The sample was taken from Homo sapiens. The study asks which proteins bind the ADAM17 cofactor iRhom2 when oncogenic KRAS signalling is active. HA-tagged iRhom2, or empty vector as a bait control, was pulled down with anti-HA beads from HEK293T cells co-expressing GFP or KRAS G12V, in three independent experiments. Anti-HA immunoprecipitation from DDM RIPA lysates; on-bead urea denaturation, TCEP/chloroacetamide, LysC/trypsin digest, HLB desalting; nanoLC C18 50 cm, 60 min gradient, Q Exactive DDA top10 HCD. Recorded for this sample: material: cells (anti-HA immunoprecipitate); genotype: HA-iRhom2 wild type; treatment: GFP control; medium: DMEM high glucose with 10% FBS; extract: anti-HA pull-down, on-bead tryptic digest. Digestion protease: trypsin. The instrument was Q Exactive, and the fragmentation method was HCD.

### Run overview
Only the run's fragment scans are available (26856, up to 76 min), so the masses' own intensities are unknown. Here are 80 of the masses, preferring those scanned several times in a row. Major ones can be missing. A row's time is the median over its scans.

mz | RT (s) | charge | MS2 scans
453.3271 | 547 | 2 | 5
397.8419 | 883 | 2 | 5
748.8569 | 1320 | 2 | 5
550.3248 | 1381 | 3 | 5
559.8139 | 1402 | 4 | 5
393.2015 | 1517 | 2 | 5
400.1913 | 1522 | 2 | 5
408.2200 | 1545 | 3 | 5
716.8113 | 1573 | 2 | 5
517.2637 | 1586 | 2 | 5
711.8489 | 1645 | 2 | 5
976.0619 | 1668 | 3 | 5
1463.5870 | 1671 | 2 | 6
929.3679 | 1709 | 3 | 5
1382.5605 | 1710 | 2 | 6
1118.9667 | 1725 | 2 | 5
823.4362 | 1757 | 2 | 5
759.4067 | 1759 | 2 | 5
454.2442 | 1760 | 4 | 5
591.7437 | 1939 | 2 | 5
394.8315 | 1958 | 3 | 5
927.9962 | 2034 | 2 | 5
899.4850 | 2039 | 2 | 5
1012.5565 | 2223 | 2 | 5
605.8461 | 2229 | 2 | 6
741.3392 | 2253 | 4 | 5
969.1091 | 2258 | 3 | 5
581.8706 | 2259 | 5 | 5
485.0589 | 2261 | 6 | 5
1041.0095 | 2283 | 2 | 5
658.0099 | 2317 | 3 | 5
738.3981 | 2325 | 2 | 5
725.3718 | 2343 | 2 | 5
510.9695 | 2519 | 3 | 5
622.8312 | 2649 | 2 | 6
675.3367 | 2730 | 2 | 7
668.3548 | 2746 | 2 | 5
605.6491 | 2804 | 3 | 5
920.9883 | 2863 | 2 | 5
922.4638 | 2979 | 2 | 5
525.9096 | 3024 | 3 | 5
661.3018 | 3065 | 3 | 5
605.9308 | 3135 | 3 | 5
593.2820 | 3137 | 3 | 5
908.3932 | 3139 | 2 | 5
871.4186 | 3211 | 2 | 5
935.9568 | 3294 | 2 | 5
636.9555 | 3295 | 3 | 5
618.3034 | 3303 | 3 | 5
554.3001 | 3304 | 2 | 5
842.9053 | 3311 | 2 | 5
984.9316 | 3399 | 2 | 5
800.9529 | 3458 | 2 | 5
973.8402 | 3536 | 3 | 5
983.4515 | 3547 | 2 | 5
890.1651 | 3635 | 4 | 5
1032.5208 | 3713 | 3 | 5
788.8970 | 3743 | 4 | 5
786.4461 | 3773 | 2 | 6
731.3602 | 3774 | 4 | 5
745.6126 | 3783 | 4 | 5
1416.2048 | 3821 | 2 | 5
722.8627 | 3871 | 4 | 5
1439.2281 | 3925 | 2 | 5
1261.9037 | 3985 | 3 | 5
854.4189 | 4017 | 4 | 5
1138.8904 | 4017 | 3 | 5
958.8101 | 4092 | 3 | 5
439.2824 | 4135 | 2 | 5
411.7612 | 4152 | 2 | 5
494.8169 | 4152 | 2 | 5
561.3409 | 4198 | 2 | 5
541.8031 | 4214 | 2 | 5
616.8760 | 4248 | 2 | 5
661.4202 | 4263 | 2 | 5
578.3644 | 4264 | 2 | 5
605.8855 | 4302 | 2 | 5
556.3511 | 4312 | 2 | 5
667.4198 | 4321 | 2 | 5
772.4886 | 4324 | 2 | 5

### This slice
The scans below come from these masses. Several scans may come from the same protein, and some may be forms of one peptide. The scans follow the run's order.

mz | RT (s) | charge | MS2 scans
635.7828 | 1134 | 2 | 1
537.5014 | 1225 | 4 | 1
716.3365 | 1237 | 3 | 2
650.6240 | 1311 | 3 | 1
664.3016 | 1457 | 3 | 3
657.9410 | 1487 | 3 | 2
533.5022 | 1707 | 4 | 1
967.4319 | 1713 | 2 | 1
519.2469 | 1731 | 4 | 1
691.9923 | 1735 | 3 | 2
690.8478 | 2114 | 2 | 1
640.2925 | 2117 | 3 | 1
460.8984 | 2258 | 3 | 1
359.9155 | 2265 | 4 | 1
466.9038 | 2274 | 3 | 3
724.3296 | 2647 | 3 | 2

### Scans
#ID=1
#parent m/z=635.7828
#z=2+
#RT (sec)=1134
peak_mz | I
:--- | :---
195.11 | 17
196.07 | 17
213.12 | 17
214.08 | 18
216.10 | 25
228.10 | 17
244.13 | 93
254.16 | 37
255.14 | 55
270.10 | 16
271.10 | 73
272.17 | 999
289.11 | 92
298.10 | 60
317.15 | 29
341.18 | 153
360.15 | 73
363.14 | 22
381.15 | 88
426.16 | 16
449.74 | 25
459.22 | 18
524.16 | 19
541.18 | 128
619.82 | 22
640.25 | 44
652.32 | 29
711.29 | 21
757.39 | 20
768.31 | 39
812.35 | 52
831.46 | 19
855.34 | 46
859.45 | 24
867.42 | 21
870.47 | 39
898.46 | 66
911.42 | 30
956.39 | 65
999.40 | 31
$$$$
ID: [Carbamyl]-TSGAVC[Carbamidomethyl]HQDPR, probability 85%
Matched peaks: b2-H2O at 214.08; SGA internal at 216.10; y2-H2O at 254.16; y2-NH3 at 255.14; C[Carbamidomethyl]H-CO internal at 270.10; b3-H2O at 271.10; y2 at 272.17; b3 at 289.11; C[Carbamidomethyl]H internal at 298.10; b4 at 360.15; HQD internal at 381.15; C[Carbamidomethyl]HQ internal at 426.16; b5 at 459.22; C[Carbamidomethyl]HQD internal at 541.18; y5 at 652.32; y6 at 812.35; y7 at 911.42; b9 at 999.40

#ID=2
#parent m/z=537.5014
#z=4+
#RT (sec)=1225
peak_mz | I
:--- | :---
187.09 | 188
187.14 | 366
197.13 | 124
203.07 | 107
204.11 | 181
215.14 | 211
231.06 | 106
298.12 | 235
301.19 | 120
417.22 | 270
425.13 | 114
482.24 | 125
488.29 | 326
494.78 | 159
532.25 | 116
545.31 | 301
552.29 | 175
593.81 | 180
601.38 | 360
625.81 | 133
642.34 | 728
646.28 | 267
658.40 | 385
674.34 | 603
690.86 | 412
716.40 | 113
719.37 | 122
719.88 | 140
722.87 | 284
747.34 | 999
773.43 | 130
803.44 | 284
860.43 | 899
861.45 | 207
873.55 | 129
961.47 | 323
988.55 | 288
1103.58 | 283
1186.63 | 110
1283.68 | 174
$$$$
ID: WQDDTGPPM[Oxidation]DK[Carbamidomethyl]SDLGQKR, probability 65%; else WQDDTGPPM[Oxidation]DKSDLGQK[Carbamidomethyl]R, probability 5%
Positional isomers that this scan does not fully resolve.
Matched peaks for the first candidate: b2-NH3 at 298.12; y5 2+ at 301.19; y12 3+ at 482.24; y4 at 488.29; y8 2+ at 494.78; y9 2+ at 552.29; y10-CH4SO 2+ at 593.81; y5 at 601.38; y10 2+ at 625.81; y11-CH4SO 2+ at 642.34; y11 2+ at 674.34; y12-CH4SO 2+ at 690.86; y6 at 716.40; y12 2+ at 722.87; y7 at 803.44; y8 at 988.55; y9 at 1103.58; y11-CH4SO at 1283.68

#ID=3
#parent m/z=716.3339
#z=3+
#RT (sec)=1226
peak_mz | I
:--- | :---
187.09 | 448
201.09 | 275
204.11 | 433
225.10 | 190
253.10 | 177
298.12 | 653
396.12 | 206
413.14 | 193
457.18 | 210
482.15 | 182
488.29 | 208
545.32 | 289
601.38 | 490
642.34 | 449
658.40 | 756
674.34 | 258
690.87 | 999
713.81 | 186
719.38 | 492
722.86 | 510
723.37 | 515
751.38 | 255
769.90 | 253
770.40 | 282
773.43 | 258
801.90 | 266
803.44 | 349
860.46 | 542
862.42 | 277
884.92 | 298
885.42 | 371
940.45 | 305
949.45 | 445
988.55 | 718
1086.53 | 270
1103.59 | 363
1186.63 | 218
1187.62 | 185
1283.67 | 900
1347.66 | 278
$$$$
ID: WQDDTGPPM[Oxidation]DKSDLGQK[Carbamidomethyl]R, probability 65%
Matched peaks: b2-NH3 at 298.12; b3-NH3 at 413.14; PPM[Oxidation]D internal at 457.18; y3 at 488.29; y4 at 545.32; y5 at 658.40; y11 2+ at 674.34; y12-CH4SO 2+ at 690.87; y13-CH4SO 2+ at 719.38; y12 2+ at 722.86; y12 2+ isotope at 723.37; y13 2+ at 751.38; y14-CH4SO 2+ at 769.90; y14-CH4SO 2+ isotope at 770.40; y6 at 773.43; y14 2+ at 801.90; y7 at 860.46; y8 at 988.55; y9 at 1103.59; y11-CH4SO at 1283.67; y11 at 1347.66

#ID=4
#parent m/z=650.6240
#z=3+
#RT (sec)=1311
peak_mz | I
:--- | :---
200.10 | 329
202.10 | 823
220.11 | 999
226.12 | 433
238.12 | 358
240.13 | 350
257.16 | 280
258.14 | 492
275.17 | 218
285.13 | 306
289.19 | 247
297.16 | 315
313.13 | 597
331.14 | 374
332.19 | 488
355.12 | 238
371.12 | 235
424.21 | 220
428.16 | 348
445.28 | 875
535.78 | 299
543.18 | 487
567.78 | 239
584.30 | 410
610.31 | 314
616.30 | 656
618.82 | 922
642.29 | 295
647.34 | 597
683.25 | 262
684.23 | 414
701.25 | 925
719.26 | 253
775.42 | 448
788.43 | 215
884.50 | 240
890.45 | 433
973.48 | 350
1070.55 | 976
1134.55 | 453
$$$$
ID: W[Oxidation]QDDTGPPM[Oxidation]DKSDLGQK, probability 70%
Matched peaks: y2-H2O at 257.16; y2-NH3 at 258.14; y2 at 275.17; b2-H2O at 313.13; b2 at 331.14; y3 at 332.19; b3-H2O at 428.16; y4 at 445.28; y10-CH4SO 2+ at 535.78; b4-H2O at 543.18; y10 2+ at 567.78; y11-CH4SO 2+ at 584.30; y11 2+ at 616.30; y6 at 647.34; b6-H2O at 701.25; b6 at 719.26; y7 at 775.42; y8 at 890.45; y10-CH4SO at 1070.55; y10 at 1134.55

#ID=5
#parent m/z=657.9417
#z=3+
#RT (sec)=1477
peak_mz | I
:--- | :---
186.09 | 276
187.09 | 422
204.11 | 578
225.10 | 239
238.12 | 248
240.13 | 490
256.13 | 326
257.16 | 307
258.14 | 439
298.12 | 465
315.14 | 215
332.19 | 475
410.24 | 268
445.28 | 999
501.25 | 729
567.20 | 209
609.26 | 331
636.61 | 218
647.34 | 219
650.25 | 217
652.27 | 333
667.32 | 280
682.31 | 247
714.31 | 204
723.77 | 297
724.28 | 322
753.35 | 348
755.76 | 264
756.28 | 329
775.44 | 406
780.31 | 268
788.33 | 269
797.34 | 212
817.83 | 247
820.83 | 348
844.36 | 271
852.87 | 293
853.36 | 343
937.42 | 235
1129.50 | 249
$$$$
ID: WQDDTGPPM[Oxidation]DKSDLGQK with a calcium ion in place of two protons (+37.947 Da); the site is not settled, probability 40%
Matched peaks: TGP-H2O internal at 238.12; TGP internal at 256.13; y2-H2O at 257.16; y2-NH3 at 258.14; b2-NH3 at 298.12; b2 at 315.14; y3 at 332.19; y4 at 445.28; precursor-CH4SO 3+ at 636.61; y6 at 647.34; precursor-NH3 3+ at 652.27; y13 2+ at 714.31; b13-NH3 2+ at 755.76; y7 at 775.44; y15-NH3 2+ at 820.83

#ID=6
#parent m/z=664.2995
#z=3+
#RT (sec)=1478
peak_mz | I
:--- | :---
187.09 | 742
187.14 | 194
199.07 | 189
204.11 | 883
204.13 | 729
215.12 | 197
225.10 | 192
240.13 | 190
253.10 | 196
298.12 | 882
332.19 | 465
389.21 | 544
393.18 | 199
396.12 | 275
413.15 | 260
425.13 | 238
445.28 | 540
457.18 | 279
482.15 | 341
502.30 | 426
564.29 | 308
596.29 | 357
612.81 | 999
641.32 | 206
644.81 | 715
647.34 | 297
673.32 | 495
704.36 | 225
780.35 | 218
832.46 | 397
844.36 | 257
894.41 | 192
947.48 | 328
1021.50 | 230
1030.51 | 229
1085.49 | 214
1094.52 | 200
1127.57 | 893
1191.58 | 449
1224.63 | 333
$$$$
ID: unknown

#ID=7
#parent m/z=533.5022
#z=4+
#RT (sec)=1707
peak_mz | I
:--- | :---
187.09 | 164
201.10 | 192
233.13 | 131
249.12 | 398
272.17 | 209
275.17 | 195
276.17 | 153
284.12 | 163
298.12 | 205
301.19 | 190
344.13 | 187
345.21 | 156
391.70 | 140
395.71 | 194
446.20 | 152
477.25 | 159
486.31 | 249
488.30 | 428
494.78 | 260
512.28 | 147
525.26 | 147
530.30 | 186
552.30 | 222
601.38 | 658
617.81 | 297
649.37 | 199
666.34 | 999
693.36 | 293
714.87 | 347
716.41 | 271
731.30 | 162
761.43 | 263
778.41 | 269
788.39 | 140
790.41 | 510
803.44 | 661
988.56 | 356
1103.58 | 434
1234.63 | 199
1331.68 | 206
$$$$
ID: WQDDTGPPMDK[Carbamidomethyl]SDLGQKR, probability 75%
Matched peaks: b2-NH3 at 298.12; y5 2+ at 301.19; PMD internal at 344.13; y4 at 488.30; y8 2+ at 494.78; y9 2+ at 552.30; y5 at 601.38; y10 2+ at 617.81; y11 2+ at 666.34; y12 2+ at 714.87; y6 at 716.41; PMDK[Carbamidomethyl]SD internal at 731.30; y7 at 803.44; y8 at 988.56; y9 at 1103.58; y10 at 1234.63; y11 at 1331.68

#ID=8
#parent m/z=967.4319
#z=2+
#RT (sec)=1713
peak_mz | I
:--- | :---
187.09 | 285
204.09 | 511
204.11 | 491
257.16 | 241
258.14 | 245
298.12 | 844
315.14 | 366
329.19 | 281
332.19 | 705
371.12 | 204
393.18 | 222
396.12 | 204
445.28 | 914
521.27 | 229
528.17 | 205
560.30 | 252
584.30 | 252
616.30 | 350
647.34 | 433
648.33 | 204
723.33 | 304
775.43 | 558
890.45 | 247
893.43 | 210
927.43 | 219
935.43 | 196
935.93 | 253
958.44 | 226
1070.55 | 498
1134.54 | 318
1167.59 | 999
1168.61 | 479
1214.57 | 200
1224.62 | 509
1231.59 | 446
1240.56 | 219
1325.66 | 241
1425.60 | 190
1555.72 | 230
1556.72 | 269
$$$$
ID: WQDDTGPPM[Oxidation]DKSDLGQK, probability 99%
Matched peaks: y2-H2O at 257.16; y2-NH3 at 258.14; b2-NH3 at 298.12; b2 at 315.14; y3 at 332.19; y4 at 445.28; b4-NH3 at 528.17; y5 at 560.30; y11-CH4SO 2+ at 584.30; y11 2+ at 616.30; y6 at 647.34; y7 at 775.43; y8 at 890.45; precursor-CH4SO 2+ at 935.43; precursor-CH4SO 2+ isotope at 935.93; precursor-H2O 2+ at 958.44; y10 at 1134.54; y11-CH4SO at 1167.59; y11-NH3 at 1214.57; y12-CH4SO at 1224.62; y11 at 1231.59; y13-CH4SO at 1325.66; y15-CH4SO at 1555.72; y15-CH4SO isotope at 1556.72

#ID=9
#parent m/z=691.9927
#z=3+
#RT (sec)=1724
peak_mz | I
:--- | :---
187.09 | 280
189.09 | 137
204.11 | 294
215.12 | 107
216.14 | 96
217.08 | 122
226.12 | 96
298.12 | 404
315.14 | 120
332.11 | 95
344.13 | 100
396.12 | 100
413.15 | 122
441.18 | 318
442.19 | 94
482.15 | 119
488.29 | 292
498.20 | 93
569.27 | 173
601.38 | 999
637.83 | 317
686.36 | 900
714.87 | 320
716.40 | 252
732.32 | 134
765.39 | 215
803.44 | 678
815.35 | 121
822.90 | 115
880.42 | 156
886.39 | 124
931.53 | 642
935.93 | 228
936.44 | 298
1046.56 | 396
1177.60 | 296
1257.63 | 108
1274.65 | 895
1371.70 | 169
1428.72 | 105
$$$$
Relative to scan 8, the neutral mass is about 140.11 Da heavier. Recurring here: that scan's b2. Moved by the same mass, divided by the ion's charge: that scan's y10 to 1274.65 (y11 here), y11 to 1371.70 (y12 here), y11 2+ to 686.36 (y12 2+ here).
ID: WQDDTGPPMDKSDLGQKR, probability 99%
Matched peaks: DT-CO internal at 189.09; KS internal at 216.14; DT internal at 217.08; b2-NH3 at 298.12; b2 at 315.14; DDT internal at 332.11; PMD internal at 344.13; b3-NH3 at 413.15; PPMD internal at 441.18; y4 at 488.29; PPMDK internal at 569.27; y5 at 601.38; y11 2+ at 637.83; y12 2+ at 686.36; y13 2+ at 714.87; y6 at 716.40; y14 2+ at 765.39; y7 at 803.44; y15 2+ at 822.90; y16 2+ at 880.42; b16 2+ at 886.39; y8 at 931.53; y17-NH3 2+ at 935.93; y17-NH3 2+ isotope at 936.44; y9 at 1046.56; y10 at 1177.60; y11-NH3 at 1257.63; y11 at 1274.65; y12 at 1371.70; y13 at 1428.72

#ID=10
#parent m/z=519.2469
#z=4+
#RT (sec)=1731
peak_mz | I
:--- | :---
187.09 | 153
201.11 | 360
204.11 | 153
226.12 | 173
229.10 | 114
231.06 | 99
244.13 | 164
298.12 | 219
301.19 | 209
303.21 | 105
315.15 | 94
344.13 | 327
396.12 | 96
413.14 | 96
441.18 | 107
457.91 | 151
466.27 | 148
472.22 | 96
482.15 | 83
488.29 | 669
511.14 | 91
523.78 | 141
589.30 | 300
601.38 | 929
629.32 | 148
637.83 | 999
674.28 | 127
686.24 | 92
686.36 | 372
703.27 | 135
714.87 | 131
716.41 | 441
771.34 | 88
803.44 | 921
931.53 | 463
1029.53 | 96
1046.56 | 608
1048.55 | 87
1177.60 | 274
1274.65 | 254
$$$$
The same neutral mass as scan 9, in a different charge state and at about the same time. The peaks in common include that scan's y7, y8, y9, y10, y11, y11 2+, y12 2+ and y13 2+.
ID: WQDDTGPPMDKSDLGQKR, probability 99%
Matched peaks: PM-CO internal at 201.11; PM internal at 229.10; DD internal at 231.06; DK internal at 244.13; b2-NH3 at 298.12; y5 2+ at 301.19; y2 at 303.21; b2 at 315.15; PMD internal at 344.13; b3-NH3 at 413.14; PPMD internal at 441.18; y12 3+ at 457.91; y8 2+ at 466.27; PMDK internal at 472.22; y4 at 488.29; y9 2+ at 523.78; y10 2+ at 589.30; y5 at 601.38; y11 2+ at 637.83; PMDKSD internal at 674.28; b6-NH3 at 686.24; y12 2+ at 686.36; b6 at 703.27; y13 2+ at 714.87; y6 at 716.41; y7 at 803.44; y8 at 931.53; y9-NH3 at 1029.53; y9 at 1046.56; y10 at 1177.60; y11 at 1274.65

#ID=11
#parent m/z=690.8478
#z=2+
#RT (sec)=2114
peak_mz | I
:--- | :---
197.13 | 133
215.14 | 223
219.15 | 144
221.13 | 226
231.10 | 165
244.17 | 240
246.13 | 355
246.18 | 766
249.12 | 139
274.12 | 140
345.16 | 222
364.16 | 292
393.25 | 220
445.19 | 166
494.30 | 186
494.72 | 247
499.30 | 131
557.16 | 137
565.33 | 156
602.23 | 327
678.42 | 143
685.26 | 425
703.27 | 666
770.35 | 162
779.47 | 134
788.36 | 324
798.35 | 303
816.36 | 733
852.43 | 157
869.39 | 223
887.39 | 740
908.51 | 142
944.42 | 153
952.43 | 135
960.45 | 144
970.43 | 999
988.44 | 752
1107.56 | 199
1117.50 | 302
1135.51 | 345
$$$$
ID: KD[Dehydrated]C[Carbamidomethyl]SETLATFVK, probability 70%; else KDC[Carbamidomethyl]S[Dehydrated]ETLATFVK, probability 20%
Positional isomers that this scan does not fully resolve.
Matched peaks for the first candidate: TL-H2O internal at 197.13; TL internal at 215.14; TF-CO internal at 221.13; ET internal at 231.10; y2 at 246.18; TF internal at 249.12; y3 at 393.25; y4 at 494.30; b9 2+ at 494.72; y5 at 565.33; b5 at 602.23; y6 at 678.42; b6-H2O at 685.26; b6 at 703.27; y7 at 779.47; a7 at 788.36; b7-H2O at 798.35; b7 at 816.36; b8-H2O at 869.39; b8 at 887.39; y8 at 908.51; a9 at 960.45; b9-H2O at 970.43; b9 at 988.44; b10-H2O at 1117.50; b10 at 1135.51

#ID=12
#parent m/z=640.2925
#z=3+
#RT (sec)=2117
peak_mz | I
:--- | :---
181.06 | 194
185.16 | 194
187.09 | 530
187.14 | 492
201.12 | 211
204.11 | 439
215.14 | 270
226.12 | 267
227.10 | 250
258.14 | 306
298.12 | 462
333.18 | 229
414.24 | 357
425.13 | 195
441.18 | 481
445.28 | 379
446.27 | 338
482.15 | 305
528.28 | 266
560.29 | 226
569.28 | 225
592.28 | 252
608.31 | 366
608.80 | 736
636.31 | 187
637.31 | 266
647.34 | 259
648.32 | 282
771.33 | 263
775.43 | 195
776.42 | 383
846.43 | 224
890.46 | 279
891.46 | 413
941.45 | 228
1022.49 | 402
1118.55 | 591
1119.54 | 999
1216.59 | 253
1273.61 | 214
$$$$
Against scan 8, this peptide measures about 14.99 Da lighter. Shifted by that mass, divided by the ion's charge: that scan's y10 to 1119.54, y11 to 1216.59, y11 2+ to 608.80.
ID: WQDDTGPPMDKSDLGQ[Deamidated]K, probability 95%
Matched peaks: y2-H2O at 258.14; b2-NH3 at 298.12; y3 at 333.18; PPMD internal at 441.18; y4 at 446.27; PPMDK internal at 569.28; y11 2+ at 608.80; y12 2+ at 637.31; y6 at 648.32; y7 at 776.42; y8 at 891.46; y9 at 1022.49; y10 at 1119.54; y11 at 1216.59; y12 at 1273.61

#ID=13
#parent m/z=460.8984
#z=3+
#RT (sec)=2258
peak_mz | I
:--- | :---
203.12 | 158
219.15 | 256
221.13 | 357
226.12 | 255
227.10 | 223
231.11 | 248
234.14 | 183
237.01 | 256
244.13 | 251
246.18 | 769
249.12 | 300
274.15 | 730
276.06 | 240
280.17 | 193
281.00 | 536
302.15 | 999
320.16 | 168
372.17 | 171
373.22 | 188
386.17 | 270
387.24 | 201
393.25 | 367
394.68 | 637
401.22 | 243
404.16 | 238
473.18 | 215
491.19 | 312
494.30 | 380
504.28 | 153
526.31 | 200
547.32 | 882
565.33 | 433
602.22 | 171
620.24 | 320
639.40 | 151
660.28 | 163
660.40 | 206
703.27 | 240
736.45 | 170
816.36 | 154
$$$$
ID: KDC[Carbamidomethyl]SET[Dehydrated]LATFVK, probability 70%; else KDC[Carbamidomethyl]SE[Dehydrated]TLATFVK, probability 5%
Positional isomers that this scan does not fully resolve.
Matched peaks for the first candidate: TF-CO internal at 221.13; b2-H2O at 226.12; b2-NH3 at 227.10; TF-H2O internal at 231.11; b2 at 244.13; y2 at 246.18; TF internal at 249.12; DC[Carbamidomethyl] internal at 276.06; ATF-H2O internal at 302.15; ATF internal at 320.16; y3 at 393.25; b3 at 404.16; b4-H2O at 473.18; b4 at 491.19; y4 at 494.30; y5-H2O at 547.32; y5 at 565.33; b5-H2O at 602.22; b5 at 620.24; y6-H2O at 660.40; b6 at 703.27; b7 at 816.36

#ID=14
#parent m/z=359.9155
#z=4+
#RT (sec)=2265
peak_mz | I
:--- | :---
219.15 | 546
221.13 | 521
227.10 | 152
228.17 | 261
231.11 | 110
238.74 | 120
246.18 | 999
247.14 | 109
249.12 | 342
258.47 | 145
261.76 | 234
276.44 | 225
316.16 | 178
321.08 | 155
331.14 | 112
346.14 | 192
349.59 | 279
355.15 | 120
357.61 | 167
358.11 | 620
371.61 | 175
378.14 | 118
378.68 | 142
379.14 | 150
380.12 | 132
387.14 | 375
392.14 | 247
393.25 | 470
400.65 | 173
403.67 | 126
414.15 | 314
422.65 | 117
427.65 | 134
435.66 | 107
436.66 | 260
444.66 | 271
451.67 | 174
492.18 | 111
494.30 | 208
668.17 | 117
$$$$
ID: KDC[Carbamidomethyl]SETLATFVK plus a calcium ion in place of two protons (+37.947 Da), site not determined, probability 40%
Matched peaks: b2-NH3 at 227.10; y2-H2O at 228.17; y2 at 246.18; b5-NH3 2+ at 321.08; b6-NH3 2+ at 371.61; b6 2+ at 380.12; y3 at 393.25; b7-H2O 2+ at 427.65; b7 2+ at 436.66; y4 at 494.30

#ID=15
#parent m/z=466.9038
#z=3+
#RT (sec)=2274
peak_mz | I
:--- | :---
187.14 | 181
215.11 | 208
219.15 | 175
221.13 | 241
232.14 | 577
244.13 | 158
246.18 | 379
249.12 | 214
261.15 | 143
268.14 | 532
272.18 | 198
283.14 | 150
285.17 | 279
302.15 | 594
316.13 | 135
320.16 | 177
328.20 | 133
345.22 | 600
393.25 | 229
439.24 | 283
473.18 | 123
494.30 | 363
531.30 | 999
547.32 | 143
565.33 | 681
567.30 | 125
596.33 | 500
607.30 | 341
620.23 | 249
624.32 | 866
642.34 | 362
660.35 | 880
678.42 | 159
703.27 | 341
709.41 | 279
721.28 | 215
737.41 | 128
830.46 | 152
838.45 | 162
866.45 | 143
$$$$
ID: KDC[Carbamidomethyl]SETLATFVK, probability 99%
Matched peaks: b2 at 244.13; y2 at 246.18; ATF-H2O internal at 302.15; ATF internal at 320.16; y3 at 393.25; b4-H2O at 473.18; y4 at 494.30; y5-H2O at 547.32; y5 at 565.33; b5 at 620.23; y6 at 678.42; b6-H2O at 703.27; b6 at 721.28

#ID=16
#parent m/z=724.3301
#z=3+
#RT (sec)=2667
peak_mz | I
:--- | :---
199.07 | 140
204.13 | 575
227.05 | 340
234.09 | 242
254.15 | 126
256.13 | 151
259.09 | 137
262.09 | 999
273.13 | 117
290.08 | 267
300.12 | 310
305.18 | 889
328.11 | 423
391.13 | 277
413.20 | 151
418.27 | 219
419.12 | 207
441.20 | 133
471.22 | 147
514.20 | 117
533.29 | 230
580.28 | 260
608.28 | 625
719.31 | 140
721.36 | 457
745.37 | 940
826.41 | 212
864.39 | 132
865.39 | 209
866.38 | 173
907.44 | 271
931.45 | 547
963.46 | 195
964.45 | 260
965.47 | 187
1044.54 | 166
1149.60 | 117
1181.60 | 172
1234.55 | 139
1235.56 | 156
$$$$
ID: unassigned

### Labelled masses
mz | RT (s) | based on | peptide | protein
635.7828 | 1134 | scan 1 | [Carbamyl]-TSGAVC[Carbamidomethyl]HQDPR | RHBDF2
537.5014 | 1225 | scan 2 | WQDDTGPPM[Oxidation]DK[Carbamidomethyl]SDLGQKR (uncertain) | RHBDF2, if the peptide is right
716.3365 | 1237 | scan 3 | WQDDTGPPM[Oxidation]DKSDLGQK[Carbamidomethyl]R (uncertain) | RHBDF2, if the peptide is right
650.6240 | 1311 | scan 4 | W[Oxidation]QDDTGPPM[Oxidation]DKSDLGQK (uncertain) | RHBDF2, if the peptide is right
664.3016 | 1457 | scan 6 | unknown | -
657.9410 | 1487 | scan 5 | WQDDTGPPM[Oxidation]DKSDLGQK and a calcium ion in place of two protons (+37.947 Da), position not fixed by the fragments (only a guess) | RHBDF2, if the peptide is right
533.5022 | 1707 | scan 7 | WQDDTGPPMDK[Carbamidomethyl]SDLGQKR (uncertain) | RHBDF2, if the peptide is right
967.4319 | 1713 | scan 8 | WQDDTGPPM[Oxidation]DKSDLGQK | RHBDF2
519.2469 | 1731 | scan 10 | WQDDTGPPMDKSDLGQKR | RHBDF2
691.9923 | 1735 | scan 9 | WQDDTGPPMDKSDLGQKR | RHBDF2
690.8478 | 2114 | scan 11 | KD[Dehydrated]C[Carbamidomethyl]SETLATFVK (site uncertain) | RHBDF2
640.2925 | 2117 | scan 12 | WQDDTGPPMDKSDLGQ[Deamidated]K | RHBDF2
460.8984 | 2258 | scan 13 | KDC[Carbamidomethyl]SET[Dehydrated]LATFVK (uncertain) | RHBDF2, if the peptide is right
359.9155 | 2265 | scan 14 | KDC[Carbamidomethyl]SETLATFVK and a calcium ion in place of two protons (+37.947 Da), position not fixed by the fragments (only a guess) | RHBDF2, if the peptide is right
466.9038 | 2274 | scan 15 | KDC[Carbamidomethyl]SETLATFVK | RHBDF2
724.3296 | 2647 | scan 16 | unknown | -

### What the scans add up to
- Scans 1, 8, 9, 10, 11, 12 and 15: 4 peptides of Inactive rhomboid protein 2 (RHBDF2, Q6PJF5). These scans cover residues 514-554 of its 856 residues. Scans 2, 3, 4, 5, 7, 13 and 14 may belong here too.